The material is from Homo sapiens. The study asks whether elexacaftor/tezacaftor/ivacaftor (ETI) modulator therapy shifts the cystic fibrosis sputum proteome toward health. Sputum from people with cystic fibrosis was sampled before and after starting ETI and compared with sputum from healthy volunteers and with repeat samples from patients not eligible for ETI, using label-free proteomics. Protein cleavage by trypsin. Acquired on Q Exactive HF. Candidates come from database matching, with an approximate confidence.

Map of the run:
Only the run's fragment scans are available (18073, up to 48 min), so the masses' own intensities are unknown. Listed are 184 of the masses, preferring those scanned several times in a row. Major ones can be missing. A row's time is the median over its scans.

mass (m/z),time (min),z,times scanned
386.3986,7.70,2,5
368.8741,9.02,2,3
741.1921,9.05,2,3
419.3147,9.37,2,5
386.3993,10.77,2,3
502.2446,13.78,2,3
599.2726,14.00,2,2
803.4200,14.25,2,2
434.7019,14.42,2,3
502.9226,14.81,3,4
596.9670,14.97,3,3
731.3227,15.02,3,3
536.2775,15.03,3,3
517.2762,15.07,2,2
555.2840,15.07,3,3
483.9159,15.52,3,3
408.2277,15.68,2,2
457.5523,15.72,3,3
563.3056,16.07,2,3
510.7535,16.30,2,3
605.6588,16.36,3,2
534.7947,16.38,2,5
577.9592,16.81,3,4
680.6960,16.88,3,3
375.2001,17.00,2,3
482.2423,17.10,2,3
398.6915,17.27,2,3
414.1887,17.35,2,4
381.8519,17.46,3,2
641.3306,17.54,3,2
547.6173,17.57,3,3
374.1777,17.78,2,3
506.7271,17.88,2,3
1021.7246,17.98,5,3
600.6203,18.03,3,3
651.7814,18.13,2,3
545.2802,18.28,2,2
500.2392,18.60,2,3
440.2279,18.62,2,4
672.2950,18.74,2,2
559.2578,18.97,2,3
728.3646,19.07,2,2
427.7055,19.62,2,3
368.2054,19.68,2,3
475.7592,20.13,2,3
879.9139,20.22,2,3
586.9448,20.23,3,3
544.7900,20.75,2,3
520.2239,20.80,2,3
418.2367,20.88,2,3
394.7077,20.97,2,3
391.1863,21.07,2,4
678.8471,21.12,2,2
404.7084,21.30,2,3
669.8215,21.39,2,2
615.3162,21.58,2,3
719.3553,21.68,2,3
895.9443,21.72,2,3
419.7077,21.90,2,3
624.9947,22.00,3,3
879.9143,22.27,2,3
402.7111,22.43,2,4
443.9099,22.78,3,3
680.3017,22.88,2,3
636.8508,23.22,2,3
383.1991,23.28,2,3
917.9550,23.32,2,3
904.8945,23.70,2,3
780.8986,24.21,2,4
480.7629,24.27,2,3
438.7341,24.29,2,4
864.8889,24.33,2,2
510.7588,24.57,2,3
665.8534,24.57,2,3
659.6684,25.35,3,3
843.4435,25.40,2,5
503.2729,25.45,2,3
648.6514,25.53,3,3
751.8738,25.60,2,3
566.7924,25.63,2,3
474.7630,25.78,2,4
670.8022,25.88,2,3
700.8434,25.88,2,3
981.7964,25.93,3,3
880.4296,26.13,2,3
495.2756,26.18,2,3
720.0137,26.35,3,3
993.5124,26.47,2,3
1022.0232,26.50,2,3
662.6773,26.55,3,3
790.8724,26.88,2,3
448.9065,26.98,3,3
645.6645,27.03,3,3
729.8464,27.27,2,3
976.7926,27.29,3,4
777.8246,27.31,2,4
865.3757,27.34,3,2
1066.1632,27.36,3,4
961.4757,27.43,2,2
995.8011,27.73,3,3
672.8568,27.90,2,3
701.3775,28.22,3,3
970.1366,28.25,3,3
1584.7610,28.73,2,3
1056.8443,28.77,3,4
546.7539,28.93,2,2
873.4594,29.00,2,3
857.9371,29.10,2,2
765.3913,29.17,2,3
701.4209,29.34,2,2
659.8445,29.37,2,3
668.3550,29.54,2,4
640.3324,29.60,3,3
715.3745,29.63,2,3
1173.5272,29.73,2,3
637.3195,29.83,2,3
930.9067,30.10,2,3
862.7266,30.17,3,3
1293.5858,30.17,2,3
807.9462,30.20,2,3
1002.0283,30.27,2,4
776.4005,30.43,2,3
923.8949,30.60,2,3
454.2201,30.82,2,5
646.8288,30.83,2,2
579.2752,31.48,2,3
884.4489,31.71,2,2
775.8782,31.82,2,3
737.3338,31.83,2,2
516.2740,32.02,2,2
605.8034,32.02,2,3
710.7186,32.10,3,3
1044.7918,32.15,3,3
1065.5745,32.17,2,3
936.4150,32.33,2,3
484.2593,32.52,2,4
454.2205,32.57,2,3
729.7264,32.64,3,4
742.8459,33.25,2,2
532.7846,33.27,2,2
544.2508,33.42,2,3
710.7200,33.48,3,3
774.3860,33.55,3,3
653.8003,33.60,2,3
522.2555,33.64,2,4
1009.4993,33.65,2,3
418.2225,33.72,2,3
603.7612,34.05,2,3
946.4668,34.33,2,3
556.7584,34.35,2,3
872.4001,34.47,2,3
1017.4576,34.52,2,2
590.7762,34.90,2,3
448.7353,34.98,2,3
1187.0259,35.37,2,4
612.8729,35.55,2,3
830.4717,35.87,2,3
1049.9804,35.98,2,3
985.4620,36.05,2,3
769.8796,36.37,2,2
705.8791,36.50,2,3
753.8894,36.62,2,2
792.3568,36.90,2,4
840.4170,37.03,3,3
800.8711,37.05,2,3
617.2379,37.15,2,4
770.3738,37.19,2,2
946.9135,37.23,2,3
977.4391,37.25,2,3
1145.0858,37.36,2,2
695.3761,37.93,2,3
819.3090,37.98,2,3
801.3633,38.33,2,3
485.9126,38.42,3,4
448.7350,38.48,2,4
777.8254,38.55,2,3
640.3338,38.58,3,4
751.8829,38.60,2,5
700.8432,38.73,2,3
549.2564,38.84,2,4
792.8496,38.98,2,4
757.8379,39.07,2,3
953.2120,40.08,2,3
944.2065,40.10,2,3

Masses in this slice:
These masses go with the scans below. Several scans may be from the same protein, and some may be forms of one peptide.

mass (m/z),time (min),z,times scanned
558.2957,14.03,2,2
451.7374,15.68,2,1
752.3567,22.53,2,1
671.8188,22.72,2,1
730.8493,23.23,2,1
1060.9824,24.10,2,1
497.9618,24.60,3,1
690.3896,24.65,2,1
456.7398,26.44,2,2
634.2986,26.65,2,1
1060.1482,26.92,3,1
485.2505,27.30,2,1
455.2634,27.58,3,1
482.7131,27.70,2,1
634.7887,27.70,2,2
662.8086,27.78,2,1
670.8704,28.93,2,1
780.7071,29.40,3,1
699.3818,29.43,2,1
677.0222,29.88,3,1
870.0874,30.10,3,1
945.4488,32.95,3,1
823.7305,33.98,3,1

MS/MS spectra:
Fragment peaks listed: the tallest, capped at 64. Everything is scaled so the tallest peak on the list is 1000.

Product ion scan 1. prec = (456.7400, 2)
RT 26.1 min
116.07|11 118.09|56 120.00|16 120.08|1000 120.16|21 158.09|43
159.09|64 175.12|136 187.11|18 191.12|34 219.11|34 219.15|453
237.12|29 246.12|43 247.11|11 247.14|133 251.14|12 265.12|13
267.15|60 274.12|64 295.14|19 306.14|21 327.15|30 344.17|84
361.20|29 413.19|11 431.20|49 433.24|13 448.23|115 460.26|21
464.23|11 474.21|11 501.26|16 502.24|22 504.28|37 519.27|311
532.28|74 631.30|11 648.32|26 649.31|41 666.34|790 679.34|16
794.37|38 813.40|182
ID: VFFASWR, very high, 99%
Marked peaks:
116.07|11(?) 118.09|56(?) 120.00|16(?) 120.08|1000(imm(F)) 120.16|21(?) 158.09|43(y1-17)
159.09|64(imm(W)) 175.12|136(y1) 187.11|18(?) 191.12|34(int(FA-28)) 219.11|34(int(FA)) 219.15|453(a2)
237.12|29(?) 246.12|43(int(SW-28)) 247.11|11(?) 247.14|133(b2) 251.14|12(?) 265.12|13(?)
267.15|60(int(FF-28)) 274.12|64(int(SW)) 295.14|19(int(FF)) 306.14|21(int(FAS)) 327.15|30(?) 344.17|84(y2-17)
361.20|29(y2) 413.19|11(?) 431.20|49(y3-17) 433.24|13(?) 448.23|115(y3) 460.26|21(?)
464.23|11(?) 474.21|11(?) 501.26|16(y4-18) 502.24|22(y4-17) 504.28|37(?) 519.27|311(y4)
532.28|74(?) 631.30|11(?) 648.32|26(y5-18) 649.31|41(y5-17) 666.34|790(y5) 679.34|16(?)
794.37|38(?) 813.40|182(y6)

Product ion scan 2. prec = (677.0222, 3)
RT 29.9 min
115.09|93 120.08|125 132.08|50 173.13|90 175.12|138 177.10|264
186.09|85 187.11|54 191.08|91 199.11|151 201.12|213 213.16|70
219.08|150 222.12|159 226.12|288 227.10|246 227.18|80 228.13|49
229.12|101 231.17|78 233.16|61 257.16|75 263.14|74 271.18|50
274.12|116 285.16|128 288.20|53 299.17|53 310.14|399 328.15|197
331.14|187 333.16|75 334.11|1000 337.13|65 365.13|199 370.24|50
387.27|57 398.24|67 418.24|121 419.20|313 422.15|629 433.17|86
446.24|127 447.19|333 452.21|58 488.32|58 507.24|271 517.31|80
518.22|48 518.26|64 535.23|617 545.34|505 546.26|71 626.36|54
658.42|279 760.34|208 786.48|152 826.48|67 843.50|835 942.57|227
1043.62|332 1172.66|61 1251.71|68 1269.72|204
ID: (cam)-FC(cam)GLPQPETVGQLGTVLR, high, 90%
Marked peaks:
115.09|93(?) 120.08|125(imm(F)) 132.08|50(?) 173.13|90(int(TV-28)) 175.12|138(y1) 177.10|264(a1)
186.09|85(int(GQ)) 187.11|54(?) 191.08|91(?) 199.11|151(int(PE-28)) 201.12|213(int(TV)) 213.16|70(int(VL))
219.08|150(?) 222.12|159(?) 226.12|288(int(PQ)) 227.10|246(int(PE)) 227.18|80(?) 228.13|49(?)
229.12|101(?) 231.17|78(?) 233.16|61(?) 257.16|75(?) 263.14|74(?) 271.18|50(y2-17)
274.12|116(?) 285.16|128(int(VGQ)) 288.20|53(y2) 299.17|53(int(GQL)) 310.14|399(int(PET-18)) 328.15|197(int(PET))
331.14|187(int(C(cam)GL)) 333.16|75(?) 334.11|1000(?) 337.13|65(a2) 365.13|199(b2) 370.24|50(y3-17)
387.27|57(y3) 398.24|67(int(VGQL)) 418.24|121(?) 419.20|313(?) 422.15|629(b3) 433.17|86(?)
446.24|127(?) 447.19|333(?) 452.21|58(int(PQPE)) 488.32|58(y4) 507.24|271(a4) 517.31|80(?)
518.22|48(?) 518.26|64(?) 535.23|617(b4) 545.34|505(y5) 546.26|71(?) 626.36|54(y12-18^2)
658.42|279(y6) 760.34|208(b6) 786.48|152(y7) 826.48|67(y8-17) 843.50|835(y8) 942.57|227(y9)
1043.62|332(y10) 1172.66|61(y11) 1251.71|68(y12-18) 1269.72|204(y12)

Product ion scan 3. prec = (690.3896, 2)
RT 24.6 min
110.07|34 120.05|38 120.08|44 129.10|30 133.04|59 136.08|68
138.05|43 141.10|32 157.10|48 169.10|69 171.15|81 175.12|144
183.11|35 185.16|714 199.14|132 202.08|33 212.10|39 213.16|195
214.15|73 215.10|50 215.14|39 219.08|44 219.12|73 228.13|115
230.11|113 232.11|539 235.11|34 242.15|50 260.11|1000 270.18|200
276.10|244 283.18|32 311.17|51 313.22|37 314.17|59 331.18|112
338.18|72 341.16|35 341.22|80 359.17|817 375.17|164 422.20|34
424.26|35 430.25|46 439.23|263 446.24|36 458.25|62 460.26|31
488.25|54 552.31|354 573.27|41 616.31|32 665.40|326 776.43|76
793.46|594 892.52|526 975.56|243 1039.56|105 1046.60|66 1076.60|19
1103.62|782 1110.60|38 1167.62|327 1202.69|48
ID: IVGAM(ox)VQIITYR, very high, 99%
Marked peaks:
110.07|34(?) 120.05|38(?) 120.08|44(?) 129.10|30(int(VG-28)) 133.04|59(?) 136.08|68(imm(Y))
138.05|43(?) 141.10|32(?) 157.10|48(int(VG)) 169.10|69(?) 171.15|81(?) 175.12|144(y1)
183.11|35(?) 185.16|714(a2) 199.14|132(?) 202.08|33(?) 212.10|39(?) 213.16|195(b2)
214.15|73(int(QI-28)) 215.10|50(?) 215.14|39(int(IT)) 219.08|44(int(AM(ox))) 219.12|73(?) 228.13|115(int(VQ))
230.11|113(?) 232.11|539(?) 235.11|34(?) 242.15|50(int(QI)) 260.11|1000(?) 270.18|200(b3)
276.10|244(int(GAM(ox))) 283.18|32(?) 311.17|51(?) 313.22|37(a4) 314.17|59(?) 331.18|112(?)
338.18|72(y2) 341.16|35(?) 341.22|80(b4) 359.17|817(?) 375.17|164(int(M(ox)VQ)) 422.20|34(y3-17)
424.26|35(b5-64) 430.25|46(?) 439.23|263(y3) 446.24|36(?) 458.25|62(?) 460.26|31(a5)
488.25|54(b5) 552.31|354(y4) 573.27|41(?) 616.31|32(?) 665.40|326(y5) 776.43|76(y6-17)
793.46|594(y6) 892.52|526(y7) 975.56|243(y8-64) 1039.56|105(y8) 1046.60|66(y9-64) 1076.60|19(?)
1103.62|782(y10-64) 1110.60|38(y9) 1167.62|327(y10) 1202.69|48(y11-64)

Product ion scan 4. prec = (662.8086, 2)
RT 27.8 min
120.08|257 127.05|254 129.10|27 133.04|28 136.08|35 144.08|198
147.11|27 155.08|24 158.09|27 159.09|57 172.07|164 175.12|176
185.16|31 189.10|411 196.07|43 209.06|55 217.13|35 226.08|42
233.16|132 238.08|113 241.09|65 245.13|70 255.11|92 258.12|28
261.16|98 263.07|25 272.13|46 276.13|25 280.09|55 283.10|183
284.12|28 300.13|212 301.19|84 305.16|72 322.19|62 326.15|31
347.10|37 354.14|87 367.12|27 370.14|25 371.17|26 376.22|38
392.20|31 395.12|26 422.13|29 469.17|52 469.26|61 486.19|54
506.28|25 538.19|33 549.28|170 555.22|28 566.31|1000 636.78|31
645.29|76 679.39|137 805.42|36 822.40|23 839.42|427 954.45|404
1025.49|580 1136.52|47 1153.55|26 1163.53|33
ID: (cam)-NQADC(cam)IPFFR, high, 85% / other, very low, 15%
Marked peaks:
120.08|257(imm(F)) 127.05|254(?) 129.10|27(?) 133.04|28(imm(C(cam))) 136.08|35(?) 144.08|198(a1)
147.11|27(?) 155.08|24(?) 158.09|27(y1-17) 159.09|57(?) 172.07|164(b1) 175.12|176(y1)
185.16|31(?) 189.10|411(?) 196.07|43(?) 209.06|55(?) 217.13|35(int(PF-28)) 226.08|42(?)
233.16|132(?) 238.08|113(?) 241.09|65(?) 245.13|70(int(PF)) 255.11|92(?) 258.12|28(?)
261.16|98(?) 263.07|25(?) 272.13|46(a2) 276.13|25(?) 280.09|55(?) 283.10|183(b2-17)
284.12|28(?) 300.13|212(b2) 301.19|84(?) 305.16|72(y2-17) 322.19|62(y2) 326.15|31(?)
347.10|37(int(ADC(cam))) 354.14|87(b3-17) 367.12|27(?) 370.14|25(?) 371.17|26(b3) 376.22|38(?)
392.20|31(int(PFF)) 395.12|26(?) 422.13|29(?) 469.17|52(b4-17) 469.26|61(y3) 486.19|54(b4)
506.28|25(?) 538.19|33(?) 549.28|170(y4-17) 555.22|28(?) 566.31|1000(y4) 636.78|31(?)
645.29|76(?) 679.39|137(y5) 805.42|36(?) 822.40|23(y6-17) 839.42|427(y6) 954.45|404(y7)
1025.49|580(y8) 1136.52|47(y9-17) 1153.55|26(y9) 1163.53|33(?)

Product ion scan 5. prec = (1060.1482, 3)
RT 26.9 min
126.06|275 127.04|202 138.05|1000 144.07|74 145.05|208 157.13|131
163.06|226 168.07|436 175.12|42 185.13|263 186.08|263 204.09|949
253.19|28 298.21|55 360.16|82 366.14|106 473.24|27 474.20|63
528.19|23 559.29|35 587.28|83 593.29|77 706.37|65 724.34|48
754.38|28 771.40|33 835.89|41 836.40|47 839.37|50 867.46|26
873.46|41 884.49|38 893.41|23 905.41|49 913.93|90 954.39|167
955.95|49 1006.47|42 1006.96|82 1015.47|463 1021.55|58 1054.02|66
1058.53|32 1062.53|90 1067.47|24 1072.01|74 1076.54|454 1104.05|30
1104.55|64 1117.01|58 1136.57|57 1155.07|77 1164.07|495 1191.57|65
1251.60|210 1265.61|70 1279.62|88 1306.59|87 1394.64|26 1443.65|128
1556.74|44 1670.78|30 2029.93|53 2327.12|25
ID: ALLPFDNLHDDPC(cam)LLTN(HexNAc2Hex4)R, high, 90%
Marked peaks:
126.06|275(?) 127.04|202(?) 138.05|1000(HexNAc fragment oxonium) 144.07|74(HexNAc fragment oxonium) 145.05|208(?) 157.13|131(a2)
163.06|226(?) 168.07|436(HexNAc-2H2O oxonium) 175.12|42(y1) 185.13|263(b2) 186.08|263(HexNAc-H2O oxonium) 204.09|949(HexNAc oxonium)
253.19|28(?) 298.21|55(b3) 360.16|82(int(PFD)) 366.14|106(HexHexNAc oxonium) 473.24|27(int(LPFD)) 474.20|63(int(PFDN))
528.19|23(Hex2HexNAc oxonium) 559.29|35(?) 587.28|83(int(PFDNL)) 593.29|77(?) 706.37|65(?) 724.34|48(int(PFDNLH))
754.38|28(b7-17) 771.40|33(b7) 835.89|41(?) 836.40|47(?) 839.37|50(?) 867.46|26(b8-17)
873.46|41(y7) 884.49|38(b8) 893.41|23(?) 905.41|49(y15-17^2) 913.93|90(y15^2) 954.39|167(?)
955.95|49(?) 1006.47|42(?) 1006.96|82(?) 1015.47|463(?) 1021.55|58(b9) 1054.02|66(?)
1058.53|32(?) 1062.53|90(Y0^2) 1067.47|24(?) 1072.01|74(?) 1076.54|454(?) 1104.05|30(?)
1104.55|64(?) 1117.01|58(?) 1136.57|57(b10) 1155.07|77(?) 1164.07|495(Y1^2) 1191.57|65(?)
1251.60|210(b11) 1265.61|70(Y2^2) 1279.62|88(?) 1306.59|87(?) 1394.64|26(?) 1443.65|128(?)
1556.74|44(?) 1670.78|30(?) 2029.93|53(?) 2327.12|25(Y1)

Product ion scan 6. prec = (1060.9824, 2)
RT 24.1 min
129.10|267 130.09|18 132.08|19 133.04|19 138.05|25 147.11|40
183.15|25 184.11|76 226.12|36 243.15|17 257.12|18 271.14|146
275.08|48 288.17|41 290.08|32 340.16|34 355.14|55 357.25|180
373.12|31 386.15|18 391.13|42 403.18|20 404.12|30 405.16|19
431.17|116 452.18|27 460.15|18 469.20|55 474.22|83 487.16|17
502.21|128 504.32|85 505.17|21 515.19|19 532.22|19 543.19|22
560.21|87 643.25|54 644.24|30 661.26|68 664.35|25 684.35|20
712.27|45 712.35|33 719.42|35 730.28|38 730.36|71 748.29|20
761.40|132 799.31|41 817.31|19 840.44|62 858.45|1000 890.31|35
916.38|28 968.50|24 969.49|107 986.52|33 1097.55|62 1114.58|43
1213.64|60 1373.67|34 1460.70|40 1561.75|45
ID: GVNC(cam)ETSC(cam)VQQPPC(cam)FPLK, very high, 99%
Marked peaks:
129.10|267(a2) 130.09|18(y1-17) 132.08|19(?) 133.04|19(imm(C(cam))) 138.05|25(?) 147.11|40(y1)
183.15|25(?) 184.11|76(?) 226.12|36(int(QP)) 243.15|17(a3) 257.12|18(int(QQ)) 271.14|146(b3)
275.08|48(int(NC(cam))) 288.17|41(?) 290.08|32(int(C(cam)E)) 340.16|34(?) 355.14|55(int(PPC(cam))) 357.25|180(y3)
373.12|31(int(C(cam)ET-18)) 386.15|18(?) 391.13|42(int(C(cam)ET)) 403.18|20(a4) 404.12|30(int(NC(cam)E)) 405.16|19(int(PC(cam)F))
431.17|116(b4) 452.18|27(?) 460.15|18(?) 469.20|55(?) 474.22|83(?) 487.16|17(?)
502.21|128(int(PPC(cam)F)) 504.32|85(y4) 505.17|21(int(NC(cam)ET)) 515.19|19(?) 532.22|19(a5) 543.19|22(b5-17)
560.21|87(b5) 643.25|54(b6-18) 644.24|30(b6-17) 661.26|68(b6) 664.35|25(y5) 684.35|20(?)
712.27|45(?) 712.35|33(int(PPC(cam)FPL)) 719.42|35(?) 730.28|38(b7-18) 730.36|71(?) 748.29|20(b7)
761.40|132(y6) 799.31|41(?) 817.31|19(?) 840.44|62(?) 858.45|1000(y7) 890.31|35(b8-18)
916.38|28(?) 968.50|24(?) 969.49|107(y8-17) 986.52|33(y8) 1097.55|62(y9-17) 1114.58|43(y9)
1213.64|60(y10) 1373.67|34(y11) 1460.70|40(y12) 1561.75|45(y13)

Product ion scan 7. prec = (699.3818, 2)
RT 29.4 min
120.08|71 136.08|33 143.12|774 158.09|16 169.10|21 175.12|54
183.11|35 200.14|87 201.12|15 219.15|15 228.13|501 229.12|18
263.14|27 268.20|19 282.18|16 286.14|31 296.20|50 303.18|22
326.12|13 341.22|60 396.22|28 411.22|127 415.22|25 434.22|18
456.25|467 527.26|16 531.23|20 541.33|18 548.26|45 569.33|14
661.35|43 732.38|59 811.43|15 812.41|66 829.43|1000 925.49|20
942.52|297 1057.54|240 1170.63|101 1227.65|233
ID: (cam)-IGLDLPALNMQR, high, 90%
Marked peaks:
120.08|71(?) 136.08|33(?) 143.12|774(a1) 158.09|16(y1-17) 169.10|21(int(PA)) 175.12|54(y1)
183.11|35(?) 200.14|87(a2) 201.12|15(int(LD-28)) 219.15|15(?) 228.13|501(b2) 229.12|18(int(LD))
263.14|27(?) 268.20|19(?) 282.18|16(int(LPA)) 286.14|31(int(GLD)) 296.20|50(?) 303.18|22(y2)
326.12|13(?) 341.22|60(b3) 396.22|28(int(PALN)) 411.22|127(?) 415.22|25(y7^2) 434.22|18(y3)
456.25|467(b4) 527.26|16(int(PALNM)) 531.23|20(y4-17) 541.33|18(a5) 548.26|45(y4) 569.33|14(b5)
661.35|43(y5) 732.38|59(y6) 811.43|15(?) 812.41|66(y7-17) 829.43|1000(y7) 925.49|20(y8-17)
942.52|297(y8) 1057.54|240(y9) 1170.63|101(y10) 1227.65|233(y11)

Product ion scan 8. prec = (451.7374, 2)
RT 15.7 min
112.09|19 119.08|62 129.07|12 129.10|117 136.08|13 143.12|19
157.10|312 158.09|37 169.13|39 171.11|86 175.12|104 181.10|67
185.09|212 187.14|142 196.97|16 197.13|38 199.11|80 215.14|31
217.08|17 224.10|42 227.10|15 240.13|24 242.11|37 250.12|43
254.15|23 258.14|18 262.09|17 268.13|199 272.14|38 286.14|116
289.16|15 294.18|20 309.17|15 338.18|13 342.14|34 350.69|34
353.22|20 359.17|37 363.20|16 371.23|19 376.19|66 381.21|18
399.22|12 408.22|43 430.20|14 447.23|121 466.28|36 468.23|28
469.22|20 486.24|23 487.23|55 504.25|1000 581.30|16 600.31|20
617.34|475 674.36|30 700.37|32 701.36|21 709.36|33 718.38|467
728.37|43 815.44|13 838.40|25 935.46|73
ID: SPTLGASNR, very high, 99%
Marked peaks:
112.09|19(imm(R-17)) 119.08|62(?) 129.07|12(int(GA)) 129.10|117(?) 136.08|13(?) 143.12|19(int(LG-28))
157.10|312(a2) 158.09|37(y1-17) 169.13|39(?) 171.11|86(int(LG)) 175.12|104(y1) 181.10|67(int(PT-18))
185.09|212(b2) 187.14|142(int(TL-28)) 196.97|16(?) 197.13|38(int(TL-18)) 199.11|80(int(PT)) 215.14|31(int(TL))
217.08|17(?) 224.10|42(?) 227.10|15(?) 240.13|24(?) 242.11|37(?) 250.12|43(?)
254.15|23(?) 258.14|18(a3) 262.09|17(?) 268.13|199(b3-18) 272.14|38(y2-17) 286.14|116(b3)
289.16|15(y2) 294.18|20(?) 309.17|15(y6^2) 338.18|13(?) 342.14|34(?) 350.69|34(y7-18^2)
353.22|20(?) 359.17|37(y3-17) 363.20|16(?) 371.23|19(a4) 376.19|66(y3) 381.21|18(b4-18)
399.22|12(b4) 408.22|43(y8^2) 430.20|14(y4-17) 447.23|121(y4) 466.28|36(?) 468.23|28(?)
469.22|20(?) 486.24|23(y5-18) 487.23|55(y5-17) 504.25|1000(y5) 581.30|16(?) 600.31|20(y6-17)
617.34|475(y6) 674.36|30(?) 700.37|32(y7-18) 701.36|21(y7-17) 709.36|33(?) 718.38|467(y7)
728.37|43(?) 815.44|13(y8) 838.40|25(?) 935.46|73(?)

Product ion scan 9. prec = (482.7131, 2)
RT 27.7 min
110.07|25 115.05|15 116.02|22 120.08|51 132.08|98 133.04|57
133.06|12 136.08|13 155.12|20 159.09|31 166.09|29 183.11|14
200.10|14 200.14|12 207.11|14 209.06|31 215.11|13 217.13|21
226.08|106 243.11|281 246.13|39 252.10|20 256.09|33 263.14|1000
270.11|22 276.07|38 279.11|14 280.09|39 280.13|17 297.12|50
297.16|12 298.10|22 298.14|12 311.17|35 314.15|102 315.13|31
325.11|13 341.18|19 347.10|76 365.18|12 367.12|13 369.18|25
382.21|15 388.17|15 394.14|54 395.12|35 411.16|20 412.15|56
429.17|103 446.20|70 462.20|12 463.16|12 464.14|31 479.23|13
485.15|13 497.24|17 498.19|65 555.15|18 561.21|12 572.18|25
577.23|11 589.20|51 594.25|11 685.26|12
ID: NQADC(cam)IPF, very high, 99%
Marked peaks:
110.07|25(?) 115.05|15(?) 116.02|22(?) 120.08|51(imm(F)) 132.08|98(?) 133.04|57(imm(C(cam)))
133.06|12(?) 136.08|13(?) 155.12|20(?) 159.09|31(?) 166.09|29(y1) 183.11|14(?)
200.10|14(int(QA)) 200.14|12(?) 207.11|14(?) 209.06|31(?) 215.11|13(a2) 217.13|21(?)
226.08|106(b2-17) 243.11|281(b2) 246.13|39(?) 252.10|20(?) 256.09|33(?) 263.14|1000(y2)
270.11|22(?) 276.07|38(int(DC(cam))) 279.11|14(?) 280.09|39(?) 280.13|17(?) 297.12|50(b3-17)
297.16|12(?) 298.10|22(?) 298.14|12(?) 311.17|35(?) 314.15|102(b3) 315.13|31(int(QAD))
325.11|13(?) 341.18|19(?) 347.10|76(int(ADC(cam))) 365.18|12(?) 367.12|13(?) 369.18|25(?)
382.21|15(?) 388.17|15(?) 394.14|54(?) 395.12|35(?) 411.16|20(b4-18) 412.15|56(b4-17)
429.17|103(b4) 446.20|70(?) 462.20|12(?) 463.16|12(?) 464.14|31(?) 479.23|13(?)
485.15|13(?) 497.24|17(?) 498.19|65(?) 555.15|18(?) 561.21|12(a5) 572.18|25(b5-17)
577.23|11(?) 589.20|51(b5) 594.25|11(?) 685.26|12(b6-17)

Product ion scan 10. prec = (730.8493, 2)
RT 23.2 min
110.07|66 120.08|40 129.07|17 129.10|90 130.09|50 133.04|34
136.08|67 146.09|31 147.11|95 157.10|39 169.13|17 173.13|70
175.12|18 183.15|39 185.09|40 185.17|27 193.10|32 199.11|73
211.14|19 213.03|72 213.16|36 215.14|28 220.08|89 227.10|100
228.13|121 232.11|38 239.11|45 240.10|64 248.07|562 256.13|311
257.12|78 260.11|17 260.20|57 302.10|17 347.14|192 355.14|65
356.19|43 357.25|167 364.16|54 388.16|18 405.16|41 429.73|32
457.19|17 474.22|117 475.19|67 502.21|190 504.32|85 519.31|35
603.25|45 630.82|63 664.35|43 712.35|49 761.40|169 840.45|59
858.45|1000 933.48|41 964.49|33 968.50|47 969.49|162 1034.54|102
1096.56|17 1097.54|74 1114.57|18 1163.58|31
Compared with scan 6, this peptide measures about 660.27 Da lighter. Shared peaks include that scan's y1, y3, y4, y5, y6, y7 and y9.
ID: SC(cam)VQQPPC(cam)FPLK, high, 90%
Marked peaks:
110.07|66(?) 120.08|40(imm(F)) 129.07|17(?) 129.10|90(y1-18) 130.09|50(y1-17) 133.04|34(imm(C(cam)))
136.08|67(?) 146.09|31(?) 147.11|95(y1) 157.10|39(?) 169.13|17(?) 173.13|70(?)
175.12|18(?) 183.15|39(int(PL-28)) 185.09|40(?) 185.17|27(?) 193.10|32(?) 199.11|73(?)
211.14|19(int(PL)) 213.03|72(?) 213.16|36(?) 215.14|28(?) 220.08|89(a2) 227.10|100(?)
228.13|121(int(VQ)) 232.11|38(int(C(cam)V-28)) 239.11|45(?) 240.10|64(?) 248.07|562(b2) 256.13|311(?)
257.12|78(int(QQ)) 260.11|17(int(C(cam)V)) 260.20|57(y2) 302.10|17(?) 347.14|192(b3) 355.14|65(int(PPC(cam)))
356.19|43(int(VQQ)) 357.25|167(y3) 364.16|54(?) 388.16|18(int(C(cam)VQ)) 405.16|41(int(PC(cam)F)) 429.73|32(y7^2)
457.19|17(b4-18) 474.22|117(?) 475.19|67(b4) 502.21|190(int(PPC(cam)F)) 504.32|85(y4) 519.31|35(?)
603.25|45(b5) 630.82|63(?) 664.35|43(y5) 712.35|49(int(PPC(cam)FPL)) 761.40|169(y6) 840.45|59(?)
858.45|1000(y7) 933.48|41(?) 964.49|33(?) 968.50|47(?) 969.49|162(y8-17) 1034.54|102(?)
1096.56|17(?) 1097.54|74(y9-17) 1114.57|18(y9) 1163.58|31(?)

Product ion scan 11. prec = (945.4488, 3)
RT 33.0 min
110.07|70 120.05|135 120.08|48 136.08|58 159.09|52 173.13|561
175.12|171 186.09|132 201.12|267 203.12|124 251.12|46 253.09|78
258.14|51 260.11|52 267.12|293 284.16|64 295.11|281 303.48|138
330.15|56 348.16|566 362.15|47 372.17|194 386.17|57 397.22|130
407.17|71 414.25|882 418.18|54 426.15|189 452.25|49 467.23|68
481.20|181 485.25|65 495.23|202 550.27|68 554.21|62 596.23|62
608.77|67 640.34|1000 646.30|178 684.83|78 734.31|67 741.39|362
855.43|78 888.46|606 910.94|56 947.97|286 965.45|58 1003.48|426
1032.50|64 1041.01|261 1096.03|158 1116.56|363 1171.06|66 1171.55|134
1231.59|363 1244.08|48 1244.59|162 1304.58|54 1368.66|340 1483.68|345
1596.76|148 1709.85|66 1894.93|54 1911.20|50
ID: SLM(ox)FMQWGQLLDHDLDFTPEPAAR, very high, 99%
Marked peaks:
110.07|70(imm(H)) 120.05|135(?) 120.08|48(imm(F)) 136.08|58(?) 159.09|52(imm(W)) 173.13|561(a2)
175.12|171(y1) 186.09|132(int(GQ)) 201.12|267(b2) 203.12|124(?) 251.12|46(?) 253.09|78(int(DH))
258.14|51(?) 260.11|52(int(MQ)) 267.12|293(int(M(ox)F-28)) 284.16|64(b3-64) 295.11|281(int(M(ox)F)) 303.48|138(?)
330.15|56(b3-18) 348.16|566(b3) 362.15|47(?) 372.17|194(int(QWG)) 386.17|57(?) 397.22|130(y4-17)
407.17|71(int(FMQ)) 414.25|882(y4) 418.18|54(?) 426.15|189(int(M(ox)FM)) 452.25|49(?) 467.23|68(a4)
481.20|181(int(LDHD)) 485.25|65(int(WGQL)) 495.23|202(b4) 550.27|68(y10-17^2) 554.21|62(int(M(ox)FMQ)) 596.23|62(?)
608.77|67(?) 640.34|1000(y6) 646.30|178(?) 684.83|78(y12^2) 734.31|67(?) 741.39|362(y7)
855.43|78(y15^2) 888.46|606(y8) 910.94|56(y16-17^2) 947.97|286(y17^2) 965.45|58(?) 1003.48|426(y9)
1032.50|64(y18-17^2) 1041.01|261(y18^2) 1096.03|158(y19-18^2) 1116.56|363(y10) 1171.06|66(?) 1171.55|134(?)
1231.59|363(y11) 1244.08|48(y21^2) 1244.59|162(?) 1304.58|54(?) 1368.66|340(y12) 1483.68|345(y13)
1596.76|148(y14) 1709.85|66(y15) 1894.93|54(y17) 1911.20|50(?)

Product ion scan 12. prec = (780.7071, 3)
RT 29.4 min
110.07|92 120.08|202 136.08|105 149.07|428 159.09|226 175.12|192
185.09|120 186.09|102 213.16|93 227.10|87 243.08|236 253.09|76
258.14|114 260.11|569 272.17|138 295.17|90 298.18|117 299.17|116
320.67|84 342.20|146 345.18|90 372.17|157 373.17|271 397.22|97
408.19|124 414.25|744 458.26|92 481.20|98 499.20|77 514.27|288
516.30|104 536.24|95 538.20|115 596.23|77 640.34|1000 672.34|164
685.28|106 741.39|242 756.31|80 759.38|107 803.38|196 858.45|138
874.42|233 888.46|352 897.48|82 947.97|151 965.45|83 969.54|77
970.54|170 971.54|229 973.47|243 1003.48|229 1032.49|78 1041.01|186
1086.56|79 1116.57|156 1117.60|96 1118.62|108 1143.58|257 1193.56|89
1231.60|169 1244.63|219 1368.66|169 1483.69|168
Compared with scan 11, this peptide measures about 494.23 Da lighter. Shared peaks include that scan's y8, y9, y10, y11, y12, y13, y17^2 and y18^2.
ID: MQWGQLLDHDLDFTPEPAAR, very high, 99%
Marked peaks:
110.07|92(imm(H)) 120.08|202(imm(F)) 136.08|105(?) 149.07|428(?) 159.09|226(imm(W)) 175.12|192(y1)
185.09|120(?) 186.09|102(int(GQ)) 213.16|93(?) 227.10|87(int(PE)) 243.08|236(b2-17) 253.09|76(int(DH))
258.14|114(?) 260.11|569(b2) 272.17|138(?) 295.17|90(?) 298.18|117(?) 299.17|116(int(GQL))
320.67|84(y6^2) 342.20|146(int(LLD)) 345.18|90(?) 372.17|157(int(QWG)) 373.17|271(?) 397.22|97(y4-17)
408.19|124(?) 414.25|744(y4) 458.26|92(?) 481.20|98(int(LDHD)) 499.20|77(?) 514.27|288(?)
516.30|104(?) 536.24|95(?) 538.20|115(?) 596.23|77(?) 640.34|1000(y6) 672.34|164(?)
685.28|106(?) 741.39|242(y7) 756.31|80(?) 759.38|107(?) 803.38|196(?) 858.45|138(?)
874.42|233(?) 888.46|352(y8) 897.48|82(?) 947.97|151(y17^2) 965.45|83(?) 969.54|77(?)
970.54|170(?) 971.54|229(?) 973.47|243(?) 1003.48|229(y9) 1032.49|78(y18-17^2) 1041.01|186(y18^2)
1086.56|79(?) 1116.57|156(y10) 1117.60|96(?) 1118.62|108(?) 1143.58|257(?) 1193.56|89(?)
1231.60|169(y11) 1244.63|219(?) 1368.66|169(y12) 1483.69|168(y13)

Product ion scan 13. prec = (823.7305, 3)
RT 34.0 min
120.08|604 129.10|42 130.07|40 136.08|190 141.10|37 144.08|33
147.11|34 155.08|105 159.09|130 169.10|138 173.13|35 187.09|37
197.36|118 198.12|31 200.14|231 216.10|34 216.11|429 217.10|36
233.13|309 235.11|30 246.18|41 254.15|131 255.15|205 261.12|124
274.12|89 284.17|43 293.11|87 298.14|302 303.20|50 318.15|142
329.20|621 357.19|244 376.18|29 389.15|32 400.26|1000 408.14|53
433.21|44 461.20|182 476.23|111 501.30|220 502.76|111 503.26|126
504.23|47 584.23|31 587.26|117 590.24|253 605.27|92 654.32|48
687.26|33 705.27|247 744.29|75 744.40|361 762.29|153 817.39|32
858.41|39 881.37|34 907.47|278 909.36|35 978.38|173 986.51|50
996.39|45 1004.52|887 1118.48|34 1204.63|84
ID: (cam)-WLPAEYEDGFSLPYGWTPGVK, moderate, 70% / other, very low, 30%
Marked peaks:
120.08|604(imm(F)) 129.10|42(y1-18) 130.07|40(?) 136.08|190(imm(Y)) 141.10|37(int(PA-28)) 144.08|33(?)
147.11|34(y1) 155.08|105(int(PG)) 159.09|130(imm(W)) 169.10|138(int(PA)) 173.13|35(?) 187.09|37(?)
197.36|118(?) 198.12|31(?) 200.14|231(?) 216.10|34(?) 216.11|429(a1) 217.10|36(int(FS-18))
233.13|309(int(PY-28)) 235.11|30(int(FS)) 246.18|41(y2) 254.15|131(int(PGV)) 255.15|205(?) 261.12|124(int(PY))
274.12|89(?) 284.17|43(?) 293.11|87(int(EY)) 298.14|302(int(PAE)) 303.20|50(y3) 318.15|142(int(PYG))
329.20|621(a2) 357.19|244(b2) 376.18|29(?) 389.15|32(?) 400.26|1000(y4) 408.14|53(int(YED))
433.21|44(?) 461.20|182(int(PAEY)) 476.23|111(?) 501.30|220(y5) 502.76|111(y9^2) 503.26|126(y9^2+i)
504.23|47(int(PYGW)) 584.23|31(?) 587.26|117(?) 590.24|253(int(PAEYE)) 605.27|92(int(PYGWT)) 654.32|48(b5)
687.26|33(?) 705.27|247(int(PAEYED)) 744.29|75(?) 744.40|361(y7) 762.29|153(?) 817.39|32(b6)
858.41|39(?) 881.37|34(?) 907.47|278(y8) 909.36|35(?) 978.38|173(?) 986.51|50(y9-18)
996.39|45(?) 1004.52|887(y9) 1118.48|34(b9) 1204.63|84(y11)

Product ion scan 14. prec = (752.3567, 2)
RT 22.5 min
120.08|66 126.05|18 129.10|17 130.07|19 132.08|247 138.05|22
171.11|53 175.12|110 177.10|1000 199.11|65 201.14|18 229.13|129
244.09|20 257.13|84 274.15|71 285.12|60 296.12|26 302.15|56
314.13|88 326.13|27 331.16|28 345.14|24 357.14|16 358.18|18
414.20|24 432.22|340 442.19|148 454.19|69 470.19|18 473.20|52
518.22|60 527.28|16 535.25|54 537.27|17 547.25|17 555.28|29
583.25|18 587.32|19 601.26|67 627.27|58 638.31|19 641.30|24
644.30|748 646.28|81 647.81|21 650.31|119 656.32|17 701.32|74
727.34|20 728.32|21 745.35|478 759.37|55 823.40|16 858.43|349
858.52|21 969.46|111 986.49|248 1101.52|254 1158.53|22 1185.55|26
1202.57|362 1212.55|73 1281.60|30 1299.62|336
ID: (cam)-FPTDQLTPDQER, moderate, 80% / other, very low, 20%
Marked peaks:
120.08|66(imm(F)) 126.05|18(?) 129.10|17(?) 130.07|19(?) 132.08|247(?) 138.05|22(?)
171.11|53(int(PT-28)) 175.12|110(y1) 177.10|1000(a1) 199.11|65(int(PT)) 201.14|18(?) 229.13|129(?)
244.09|20(int(DQ)) 257.13|84(?) 274.15|71(a2) 285.12|60(?) 296.12|26(int(PTD-18)) 302.15|56(b2)
314.13|88(int(PTD)) 326.13|27(?) 331.16|28(?) 345.14|24(int(TDQ)) 357.14|16(?) 358.18|18(?)
414.20|24(?) 432.22|340(y3) 442.19|148(int(PTDQ)) 454.19|69(?) 470.19|18(int(PDQE)) 473.20|52(?)
518.22|60(b4) 527.28|16(?) 535.25|54(?) 537.27|17(?) 547.25|17(y4) 555.28|29(int(PTDQL))
583.25|18(?) 587.32|19(?) 601.26|67(?) 627.27|58(y5-17) 638.31|19(?) 641.30|24(y11-18^2)
644.30|748(y5) 646.28|81(b5) 647.81|21(?) 650.31|119(y11^2) 656.32|17(?) 701.32|74(?)
727.34|20(y6-18) 728.32|21(y6-17) 745.35|478(y6) 759.37|55(b6) 823.40|16(?) 858.43|349(y7)
858.52|21(?) 969.46|111(y8-17) 986.49|248(y8) 1101.52|254(y9) 1158.53|22(?) 1185.55|26(?)
1202.57|362(y10) 1212.55|73(?) 1281.60|30(y11-18) 1299.62|336(y11)

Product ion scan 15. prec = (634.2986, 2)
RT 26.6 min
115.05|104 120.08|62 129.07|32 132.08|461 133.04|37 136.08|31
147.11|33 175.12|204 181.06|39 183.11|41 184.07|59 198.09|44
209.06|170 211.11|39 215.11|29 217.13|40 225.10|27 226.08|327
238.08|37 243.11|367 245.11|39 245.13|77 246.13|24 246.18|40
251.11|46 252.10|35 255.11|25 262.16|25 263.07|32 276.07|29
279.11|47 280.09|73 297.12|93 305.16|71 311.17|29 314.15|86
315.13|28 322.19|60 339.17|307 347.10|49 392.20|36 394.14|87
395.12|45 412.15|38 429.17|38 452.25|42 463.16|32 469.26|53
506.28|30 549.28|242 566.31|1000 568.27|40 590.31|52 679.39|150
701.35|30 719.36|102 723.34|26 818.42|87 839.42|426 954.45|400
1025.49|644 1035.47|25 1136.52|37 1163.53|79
Compared with scan 4, this peptide measures about 57.02 Da lighter. The peaks in common include scan 4's y1, y2, y3, y4, y5, y6, y7 and y8. Shifted by that mass: that scan's b2 to 243.11, b3 to 314.15, b4 to 429.17.
ID: NQADC(cam)IPFFR, very high, 99%
Marked peaks:
115.05|104(?) 120.08|62(imm(F)) 129.07|32(?) 132.08|461(?) 133.04|37(imm(C(cam))) 136.08|31(?)
147.11|33(?) 175.12|204(y1) 181.06|39(?) 183.11|41(?) 184.07|59(?) 198.09|44(?)
209.06|170(?) 211.11|39(?) 215.11|29(a2) 217.13|40(int(PF-28)) 225.10|27(b2-18) 226.08|327(b2-17)
238.08|37(?) 243.11|367(b2) 245.11|39(?) 245.13|77(int(PF)) 246.13|24(?) 246.18|40(?)
251.11|46(?) 252.10|35(?) 255.11|25(?) 262.16|25(?) 263.07|32(?) 276.07|29(int(DC(cam)))
279.11|47(?) 280.09|73(?) 297.12|93(b3-17) 305.16|71(y2-17) 311.17|29(?) 314.15|86(b3)
315.13|28(int(QAD)) 322.19|60(y2) 339.17|307(?) 347.10|49(int(ADC(cam))) 392.20|36(int(PFF)) 394.14|87(?)
395.12|45(?) 412.15|38(b4-17) 429.17|38(b4) 452.25|42(?) 463.16|32(?) 469.26|53(y3)
506.28|30(?) 549.28|242(y4-17) 566.31|1000(y4) 568.27|40(y9-18^2) 590.31|52(?) 679.39|150(y5)
701.35|30(?) 719.36|102(?) 723.34|26(?) 818.42|87(?) 839.42|426(y6) 954.45|400(y7)
1025.49|644(y8) 1035.47|25(?) 1136.52|37(y9-17) 1163.53|79(?)

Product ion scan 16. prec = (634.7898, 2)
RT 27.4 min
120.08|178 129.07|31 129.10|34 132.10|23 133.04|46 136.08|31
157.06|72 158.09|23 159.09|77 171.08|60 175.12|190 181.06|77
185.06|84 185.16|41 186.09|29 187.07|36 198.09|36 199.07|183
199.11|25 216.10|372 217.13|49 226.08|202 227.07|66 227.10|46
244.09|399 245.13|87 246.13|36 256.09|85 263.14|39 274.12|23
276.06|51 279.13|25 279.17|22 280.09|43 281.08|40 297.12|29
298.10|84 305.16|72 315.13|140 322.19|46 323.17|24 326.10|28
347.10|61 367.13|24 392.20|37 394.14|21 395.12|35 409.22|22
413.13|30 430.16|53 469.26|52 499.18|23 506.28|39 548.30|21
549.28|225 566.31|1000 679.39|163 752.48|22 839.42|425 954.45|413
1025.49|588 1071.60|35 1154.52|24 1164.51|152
Against scan 15, this peptide measures about 0.98 Da heavier. The peaks in common include scan 15's y1, y2, y3, y4, y5, y6, y7 and y8. Moved by the same mass: scan 15's b2 to 244.09, b3 to 315.13, b4 to 430.16.
ID: NQ(deam)ADC(cam)IPFFR, high, 85% / N(deam)QADC(cam)IPFFR, very low, 10%
Marked peaks, assuming the first:
120.08|178(imm(F)) 129.07|31(?) 129.10|34(?) 132.10|23(?) 133.04|46(imm(C(cam))) 136.08|31(?)
157.06|72(?) 158.09|23(y1-17) 159.09|77(?) 171.08|60(?) 175.12|190(y1) 181.06|77(?)
185.06|84(?) 185.16|41(?) 186.09|29(?) 187.07|36(int(AD)) 198.09|36(?) 199.07|183(?)
199.11|25(?) 216.10|372(a2) 217.13|49(int(PF-28)) 226.08|202(b2-18) 227.07|66(b2-17) 227.10|46(?)
244.09|399(b2) 245.13|87(int(PF)) 246.13|36(int(C(cam)I-28)) 256.09|85(?) 263.14|39(?) 274.12|23(int(C(cam)I))
276.06|51(int(DC(cam))) 279.13|25(?) 279.17|22(?) 280.09|43(?) 281.08|40(?) 297.12|29(b3-18)
298.10|84(b3-17) 305.16|72(y2-17) 315.13|140(b3) 322.19|46(y2) 323.17|24(?) 326.10|28(?)
347.10|61(int(ADC(cam))) 367.13|24(?) 392.20|37(int(PFF)) 394.14|21(?) 395.12|35(?) 409.22|22(?)
413.13|30(b4-17) 430.16|53(b4) 469.26|52(y3) 499.18|23(?) 506.28|39(?) 548.30|21(y4-18)
549.28|225(y4-17) 566.31|1000(y4) 679.39|163(y5) 752.48|22(?) 839.42|425(y6) 954.45|413(y7)
1025.49|588(y8) 1071.60|35(?) 1154.52|24(y9) 1164.51|152(?)

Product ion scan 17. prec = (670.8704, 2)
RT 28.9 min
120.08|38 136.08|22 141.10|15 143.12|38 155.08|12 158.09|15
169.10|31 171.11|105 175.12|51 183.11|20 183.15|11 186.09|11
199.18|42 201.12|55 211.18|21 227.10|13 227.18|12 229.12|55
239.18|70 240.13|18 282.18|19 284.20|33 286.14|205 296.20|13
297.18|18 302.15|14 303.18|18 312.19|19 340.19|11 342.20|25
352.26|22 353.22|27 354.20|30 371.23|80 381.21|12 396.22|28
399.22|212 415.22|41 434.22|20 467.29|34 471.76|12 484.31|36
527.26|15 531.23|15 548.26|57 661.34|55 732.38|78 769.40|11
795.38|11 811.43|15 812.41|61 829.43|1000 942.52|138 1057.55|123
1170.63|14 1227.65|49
Compared with scan 7, this peptide measures about 57.02 Da lighter. The peaks in common include that scan's y5, y6, y7, y7^2, y8, y9, y10 and y11. Shifted by that mass: scan 7's b2 to 171.11, b3 to 284.20, b4 to 399.22.
ID: IGLDLPALNMQR, very high, 99%
Marked peaks:
120.08|38(?) 136.08|22(?) 141.10|15(int(PA-28)) 143.12|38(a2) 155.08|12(?) 158.09|15(y1-17)
169.10|31(int(PA)) 171.11|105(b2) 175.12|51(y1) 183.11|20(?) 183.15|11(?) 186.09|11(?)
199.18|42(?) 201.12|55(int(LD-28)) 211.18|21(?) 227.10|13(?) 227.18|12(?) 229.12|55(int(LD))
239.18|70(?) 240.13|18(?) 282.18|19(int(LPA)) 284.20|33(b3) 286.14|205(int(GLD)) 296.20|13(?)
297.18|18(?) 302.15|14(?) 303.18|18(y2) 312.19|19(?) 340.19|11(?) 342.20|25(int(LDL))
352.26|22(?) 353.22|27(?) 354.20|30(?) 371.23|80(a4) 381.21|12(b4-18) 396.22|28(int(PALN))
399.22|212(b4) 415.22|41(y7^2) 434.22|20(y3) 467.29|34(?) 471.76|12(y8^2) 484.31|36(?)
527.26|15(int(PALNM)) 531.23|15(y4-17) 548.26|57(y4) 661.34|55(y5) 732.38|78(y6) 769.40|11(?)
795.38|11(?) 811.43|15(?) 812.41|61(y7-17) 829.43|1000(y7) 942.52|138(y8) 1057.55|123(y9)
1170.63|14(y10) 1227.65|49(y11)

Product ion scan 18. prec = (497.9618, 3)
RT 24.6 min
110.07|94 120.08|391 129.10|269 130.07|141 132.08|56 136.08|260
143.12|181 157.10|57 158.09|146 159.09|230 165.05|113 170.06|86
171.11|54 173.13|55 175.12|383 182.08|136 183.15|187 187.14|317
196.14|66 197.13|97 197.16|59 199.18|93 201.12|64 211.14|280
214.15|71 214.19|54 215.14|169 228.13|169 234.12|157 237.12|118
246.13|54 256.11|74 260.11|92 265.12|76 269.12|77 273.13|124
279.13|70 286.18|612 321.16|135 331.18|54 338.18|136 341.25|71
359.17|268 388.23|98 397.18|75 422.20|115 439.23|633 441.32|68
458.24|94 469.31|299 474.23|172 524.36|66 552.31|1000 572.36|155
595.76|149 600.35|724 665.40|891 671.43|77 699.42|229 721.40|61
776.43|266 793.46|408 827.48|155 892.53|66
Against scan 3, this peptide measures about 112.10 Da heavier. The peaks in common include scan 3's y1, y2, y3, y4, y5, y6 and y7. Shifted by that mass: that scan's b5 to 600.35 (b6 here).
ID: KIVGAMVQIITYR, very high, 99%
Marked peaks:
110.07|94(?) 120.08|391(?) 129.10|269(int(VG-28)) 130.07|141(?) 132.08|56(?) 136.08|260(imm(Y))
143.12|181(?) 157.10|57(int(VG)) 158.09|146(y1-17) 159.09|230(?) 165.05|113(?) 170.06|86(?)
171.11|54(?) 173.13|55(?) 175.12|383(y1) 182.08|136(?) 183.15|187(?) 187.14|317(int(IT-28))
196.14|66(?) 197.13|97(int(IT-18)) 197.16|59(?) 199.18|93(?) 201.12|64(?) 211.14|280(?)
214.15|71(?) 214.19|54(a2) 215.14|169(int(IT)) 228.13|169(int(VQ)) 234.12|157(?) 237.12|118(int(TY-28))
246.13|54(?) 256.11|74(?) 260.11|92(int(GAM)) 265.12|76(int(TY)) 269.12|77(?) 273.13|124(?)
279.13|70(?) 286.18|612(?) 321.16|135(y2-17) 331.18|54(?) 338.18|136(y2) 341.25|71(b3)
359.17|268(int(MVQ)) 388.23|98(y6-18^2) 397.18|75(?) 422.20|115(y3-17) 439.23|633(y3) 441.32|68(a5)
458.24|94(?) 469.31|299(b5) 474.23|172(?) 524.36|66(?) 552.31|1000(y4) 572.36|155(a6)
595.76|149(?) 600.35|724(b6) 665.40|891(y5) 671.43|77(a7) 699.42|229(b7) 721.40|61(?)
776.43|266(y6-17) 793.46|408(y6) 827.48|155(b8) 892.53|66(y7)

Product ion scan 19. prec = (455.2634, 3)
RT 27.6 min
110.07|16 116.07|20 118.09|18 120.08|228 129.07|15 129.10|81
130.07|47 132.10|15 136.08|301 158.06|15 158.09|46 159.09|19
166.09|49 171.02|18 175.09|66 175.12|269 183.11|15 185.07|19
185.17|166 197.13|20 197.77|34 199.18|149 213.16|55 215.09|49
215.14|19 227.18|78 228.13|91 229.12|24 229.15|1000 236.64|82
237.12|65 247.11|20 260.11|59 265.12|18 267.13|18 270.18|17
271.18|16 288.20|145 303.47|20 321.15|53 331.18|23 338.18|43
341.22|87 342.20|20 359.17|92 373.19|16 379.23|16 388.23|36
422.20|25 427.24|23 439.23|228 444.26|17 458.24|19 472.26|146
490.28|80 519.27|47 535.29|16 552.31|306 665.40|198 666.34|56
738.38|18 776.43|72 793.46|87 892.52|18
Relative to scan 3, this peptide measures about 16.00 Da lighter. The peaks in common include that scan's b4, y1, y2, y3, y4, y5, y6 and y7. Moved by the same mass: scan 3's b5 to 472.26.
ID: IVGAMVQIITYR, very high, 99%
Marked peaks:
110.07|16(?) 116.07|20(?) 118.09|18(?) 120.08|228(?) 129.07|15(int(GA)) 129.10|81(?)
130.07|47(?) 132.10|15(?) 136.08|301(imm(Y)) 158.06|15(?) 158.09|46(y1-17) 159.09|19(?)
166.09|49(?) 171.02|18(?) 175.09|66(?) 175.12|269(y1) 183.11|15(?) 185.07|19(?)
185.17|166(a2) 197.13|20(int(IT-18)) 197.77|34(?) 199.18|149(int(II-28)) 213.16|55(b2) 215.09|49(?)
215.14|19(int(IT)) 227.18|78(int(II)) 228.13|91(int(VQ)) 229.12|24(?) 229.15|1000(?) 236.64|82(?)
237.12|65(int(TY-28)) 247.11|20(int(TY-18)) 260.11|59(int(GAM)) 265.12|18(int(TY)) 267.13|18(?) 270.18|17(b3)
271.18|16(?) 288.20|145(?) 303.47|20(?) 321.15|53(y2-17) 331.18|23(?) 338.18|43(y2)
341.22|87(b4) 342.20|20(?) 359.17|92(int(MVQ)) 373.19|16(?) 379.23|16(?) 388.23|36(y6-18^2)
422.20|25(y3-17) 427.24|23(?) 439.23|228(y3) 444.26|17(a5) 458.24|19(?) 472.26|146(b5)
490.28|80(?) 519.27|47(?) 535.29|16(y4-17) 552.31|306(y4) 665.40|198(y5) 666.34|56(?)
738.38|18(?) 776.43|72(y6-17) 793.46|87(y6) 892.52|18(y7)

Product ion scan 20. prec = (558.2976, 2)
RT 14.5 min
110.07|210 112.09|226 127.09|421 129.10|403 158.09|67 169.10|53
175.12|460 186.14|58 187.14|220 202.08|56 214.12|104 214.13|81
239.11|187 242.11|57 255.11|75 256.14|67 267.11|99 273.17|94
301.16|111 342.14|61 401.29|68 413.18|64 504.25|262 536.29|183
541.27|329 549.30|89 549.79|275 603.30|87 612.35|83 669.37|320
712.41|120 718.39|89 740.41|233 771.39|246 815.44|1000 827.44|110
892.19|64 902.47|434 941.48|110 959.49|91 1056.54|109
Against scan 8, this peptide measures about 213.12 Da heavier. Shared peaks include scan 8's y1, y5, y7 and y8. Moved by the same mass: scan 8's b4 to 612.35 (b5 here).
ID: (cam)-RSPTLGASNR, high, 85% / other, very low, 15%
Marked peaks:
110.07|210(?) 112.09|226(imm(R-17)) 127.09|421(?) 129.10|403(?) 158.09|67(y1-17) 169.10|53(?)
175.12|460(y1) 186.14|58(a1) 187.14|220(?) 202.08|56(int(SN)) 214.12|104(?) 214.13|81(b1)
239.11|187(?) 242.11|57(?) 255.11|75(?) 256.14|67(?) 267.11|99(?) 273.17|94(a2)
301.16|111(b2) 342.14|61(?) 401.29|68(?) 413.18|64(?) 504.25|262(y5) 536.29|183(?)
541.27|329(?) 549.30|89(parent-18^2) 549.79|275(parent-17^2) 603.30|87(?) 612.35|83(b5) 669.37|320(b6)
712.41|120(a7) 718.39|89(y7) 740.41|233(b7) 771.39|246(?) 815.44|1000(y8) 827.44|110(b8)
892.19|64(?) 902.47|434(y9) 941.48|110(b9) 959.49|91(?) 1056.54|109(?)

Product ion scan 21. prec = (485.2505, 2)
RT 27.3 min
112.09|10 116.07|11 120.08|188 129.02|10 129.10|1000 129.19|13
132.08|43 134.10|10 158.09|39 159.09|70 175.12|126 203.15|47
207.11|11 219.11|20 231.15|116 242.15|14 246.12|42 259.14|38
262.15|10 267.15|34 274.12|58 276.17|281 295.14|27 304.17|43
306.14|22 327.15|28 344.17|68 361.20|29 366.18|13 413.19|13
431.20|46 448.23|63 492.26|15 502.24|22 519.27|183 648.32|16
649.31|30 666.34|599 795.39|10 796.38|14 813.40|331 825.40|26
Relative to scan 1, this peptide measures about 57.02 Da heavier. The peaks in common include that scan's y1, y2, y3, y4, y5 and y6. Moved by the same mass: scan 1's b2 to 304.17.
ID: (cam)-VFFASWR, high, 85% / other, very low, 15%
Marked peaks:
112.09|10(imm(R-17)) 116.07|11(?) 120.08|188(imm(F)) 129.02|10(?) 129.10|1000(a1) 129.19|13(?)
132.08|43(?) 134.10|10(?) 158.09|39(y1-17) 159.09|70(imm(W)) 175.12|126(y1) 203.15|47(?)
207.11|11(?) 219.11|20(int(FA)) 231.15|116(?) 242.15|14(?) 246.12|42(int(SW-28)) 259.14|38(?)
262.15|10(?) 267.15|34(int(FF-28)) 274.12|58(int(SW)) 276.17|281(a2) 295.14|27(int(FF)) 304.17|43(b2)
306.14|22(int(FAS)) 327.15|28(?) 344.17|68(y2-17) 361.20|29(y2) 366.18|13(int(FFA)) 413.19|13(?)
431.20|46(y3-17) 448.23|63(y3) 492.26|15(?) 502.24|22(y4-17) 519.27|183(y4) 648.32|16(y5-18)
649.31|30(y5-17) 666.34|599(y5) 795.39|10(?) 796.38|14(y6-17) 813.40|331(y6) 825.40|26(?)

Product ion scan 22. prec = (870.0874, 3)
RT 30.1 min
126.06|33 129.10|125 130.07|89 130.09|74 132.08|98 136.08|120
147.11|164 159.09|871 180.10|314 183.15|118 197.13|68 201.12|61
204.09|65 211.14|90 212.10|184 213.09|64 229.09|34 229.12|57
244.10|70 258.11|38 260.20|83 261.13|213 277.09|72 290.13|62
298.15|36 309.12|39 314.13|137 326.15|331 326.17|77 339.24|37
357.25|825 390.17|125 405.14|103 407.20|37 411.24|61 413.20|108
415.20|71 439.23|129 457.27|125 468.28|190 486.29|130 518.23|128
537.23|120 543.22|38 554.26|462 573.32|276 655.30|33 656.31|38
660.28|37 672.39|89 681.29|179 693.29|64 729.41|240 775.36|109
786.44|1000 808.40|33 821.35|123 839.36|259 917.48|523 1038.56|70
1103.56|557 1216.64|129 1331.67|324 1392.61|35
ID: LM(ox)EQYGTPNNIDIWMGGVSEPLK, very high, 99%
Marked peaks:
126.06|33(?) 129.10|125(y1-18) 130.07|89(?) 130.09|74(y1-17) 132.08|98(?) 136.08|120(imm(Y))
147.11|164(y1) 159.09|871(imm(W)) 180.10|314(?) 183.15|118(int(PL-28)) 197.13|68(b2-64) 201.12|61(int(ID-28))
204.09|65(?) 211.14|90(int(PL)) 212.10|184(int(PN)) 213.09|64(?) 229.09|34(int(NN)) 229.12|57(int(ID))
244.10|70(?) 258.11|38(int(EQ)) 260.20|83(y2) 261.13|213(b2) 277.09|72(int(M(ox)E)) 290.13|62(?)
298.15|36(?) 309.12|39(?) 314.13|137(int(SEP)) 326.15|331(int(PNN)) 326.17|77(b3-64) 339.24|37(y3-18)
357.25|825(y3) 390.17|125(b3) 405.14|103(int(M(ox)EQ)) 407.20|37(?) 411.24|61(?) 413.20|108(int(VSEP))
415.20|71(int(DIW)) 439.23|129(int(PNNI)) 457.27|125(?) 468.28|190(y4-18) 486.29|130(y4) 518.23|128(b4)
537.23|120(?) 543.22|38(?) 554.26|462(int(PNNID)) 573.32|276(y5) 655.30|33(?) 656.31|38(?)
660.28|37(?) 672.39|89(y6) 681.29|179(b5) 693.29|64(?) 729.41|240(y7) 775.36|109(b7-64)
786.44|1000(y8) 808.40|33(?) 821.35|123(b7-18) 839.36|259(b7) 917.48|523(y9) 1038.56|70(?)
1103.56|557(y10) 1216.64|129(y11) 1331.67|324(y12) 1392.61|35(b12)

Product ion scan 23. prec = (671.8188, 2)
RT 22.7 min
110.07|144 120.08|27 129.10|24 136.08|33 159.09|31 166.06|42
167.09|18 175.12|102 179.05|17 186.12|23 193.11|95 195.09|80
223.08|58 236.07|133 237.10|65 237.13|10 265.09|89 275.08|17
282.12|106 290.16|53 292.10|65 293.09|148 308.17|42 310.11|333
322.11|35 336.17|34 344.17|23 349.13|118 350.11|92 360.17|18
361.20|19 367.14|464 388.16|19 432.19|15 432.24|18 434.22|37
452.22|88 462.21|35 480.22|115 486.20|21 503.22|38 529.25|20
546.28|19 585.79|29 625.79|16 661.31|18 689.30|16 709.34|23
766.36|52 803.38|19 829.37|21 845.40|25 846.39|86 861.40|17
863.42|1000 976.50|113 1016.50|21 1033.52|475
ID: (cam)-DHGLPGYNAWR, moderate, 70% / D(cam)HGLPGYNAWR, very low, 15% / DH(cam)GLPGYNAWR, very low, 5%
Marked peaks, assuming the first:
110.07|144(imm(H)) 120.08|27(?) 129.10|24(?) 136.08|33(imm(Y)) 159.09|31(imm(W)) 166.06|42(?)
167.09|18(int(HG-28)) 175.12|102(y1) 179.05|17(?) 186.12|23(?) 193.11|95(?) 195.09|80(int(HG))
223.08|58(?) 236.07|133(?) 237.10|65(?) 237.13|10(?) 265.09|89(?) 275.08|17(?)
282.12|106(a2) 290.16|53(?) 292.10|65(b2-18) 293.09|148(?) 308.17|42(int(HGL)) 310.11|333(b2)
322.11|35(?) 336.17|34(?) 344.17|23(y2-17) 349.13|118(b3-18) 350.11|92(?) 360.17|18(?)
361.20|19(y2) 367.14|464(b3) 388.16|19(?) 432.19|15(int(PGYN)) 432.24|18(y3) 434.22|37(?)
452.22|88(a4) 462.21|35(b4-18) 480.22|115(b4) 486.20|21(?) 503.22|38(int(PGYNA)) 529.25|20(y4-17)
546.28|19(y4) 585.79|29(y10^2) 625.79|16(?) 661.31|18(?) 689.30|16(int(PGYNAW)) 709.34|23(y5)
766.36|52(y6) 803.38|19(?) 829.37|21(?) 845.40|25(?) 846.39|86(y7-17) 861.40|17(?)
863.42|1000(y7) 976.50|113(y8) 1016.50|21(y9-17) 1033.52|475(y9)

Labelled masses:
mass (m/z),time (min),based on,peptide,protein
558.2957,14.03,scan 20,(cam)-RSPTLGASNR,MPO
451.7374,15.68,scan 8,SPTLGASNR,MPO
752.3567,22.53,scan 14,(cam)-FPTDQLTPDQER (uncertain),"MPO, if the peptide is right"
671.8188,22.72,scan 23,(cam)-DHGLPGYNAWR (site uncertain),MPO (or a close relative)
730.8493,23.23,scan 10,SC(cam)VQQPPC(cam)FPLK,MPO
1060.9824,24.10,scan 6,GVNC(cam)ETSC(cam)VQQPPC(cam)FPLK,MPO
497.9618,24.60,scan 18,KIVGAMVQIITYR,MPO
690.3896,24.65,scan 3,IVGAM(ox)VQIITYR,MPO
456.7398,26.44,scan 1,VFFASWR,MPO
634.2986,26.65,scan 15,NQADC(cam)IPFFR,MPO
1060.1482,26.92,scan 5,ALLPFDNLHDDPC(cam)LLTN(HexNAc2Hex4)R,MPO (or a close relative)
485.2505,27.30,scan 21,(cam)-VFFASWR,MPO
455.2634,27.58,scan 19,IVGAMVQIITYR,MPO
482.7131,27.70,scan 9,NQADC(cam)IPF,MPO
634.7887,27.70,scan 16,NQ(deam)ADC(cam)IPFFR (site uncertain),MPO
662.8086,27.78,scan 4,(cam)-NQADC(cam)IPFFR,MPO
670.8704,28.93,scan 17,IGLDLPALNMQR,MPO
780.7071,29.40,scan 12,MQWGQLLDHDLDFTPEPAAR,MPO
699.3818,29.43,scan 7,(cam)-IGLDLPALNMQR,MPO
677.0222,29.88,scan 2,(cam)-FC(cam)GLPQPETVGQLGTVLR,MPO
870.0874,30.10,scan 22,LM(ox)EQYGTPNNIDIWMGGVSEPLK,MPO
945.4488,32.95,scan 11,SLM(ox)FMQWGQLLDHDLDFTPEPAAR,MPO
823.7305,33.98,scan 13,(cam)-WLPAEYEDGFSLPYGWTPGVK (uncertain),"MPO, if the peptide is right"

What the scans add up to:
- Scans 1, 2, 3, 4, 5, 6, 7, 8, 9, 10, 11, 12, 15, 16, 17, 18, 19, 20, 21, 22 and 23: 16 peptides of Myeloperoxidase (MPO, P05164). These scans cover residues 184-193, 249-272, 278-295, 305-314, 375-392, 448-460, 530-536, 579-590, 593-603, 605-622 and 630-652 of its 745 residues. 2 of the peptides could also come from a close relative. Scans 13 and 14 may belong here too.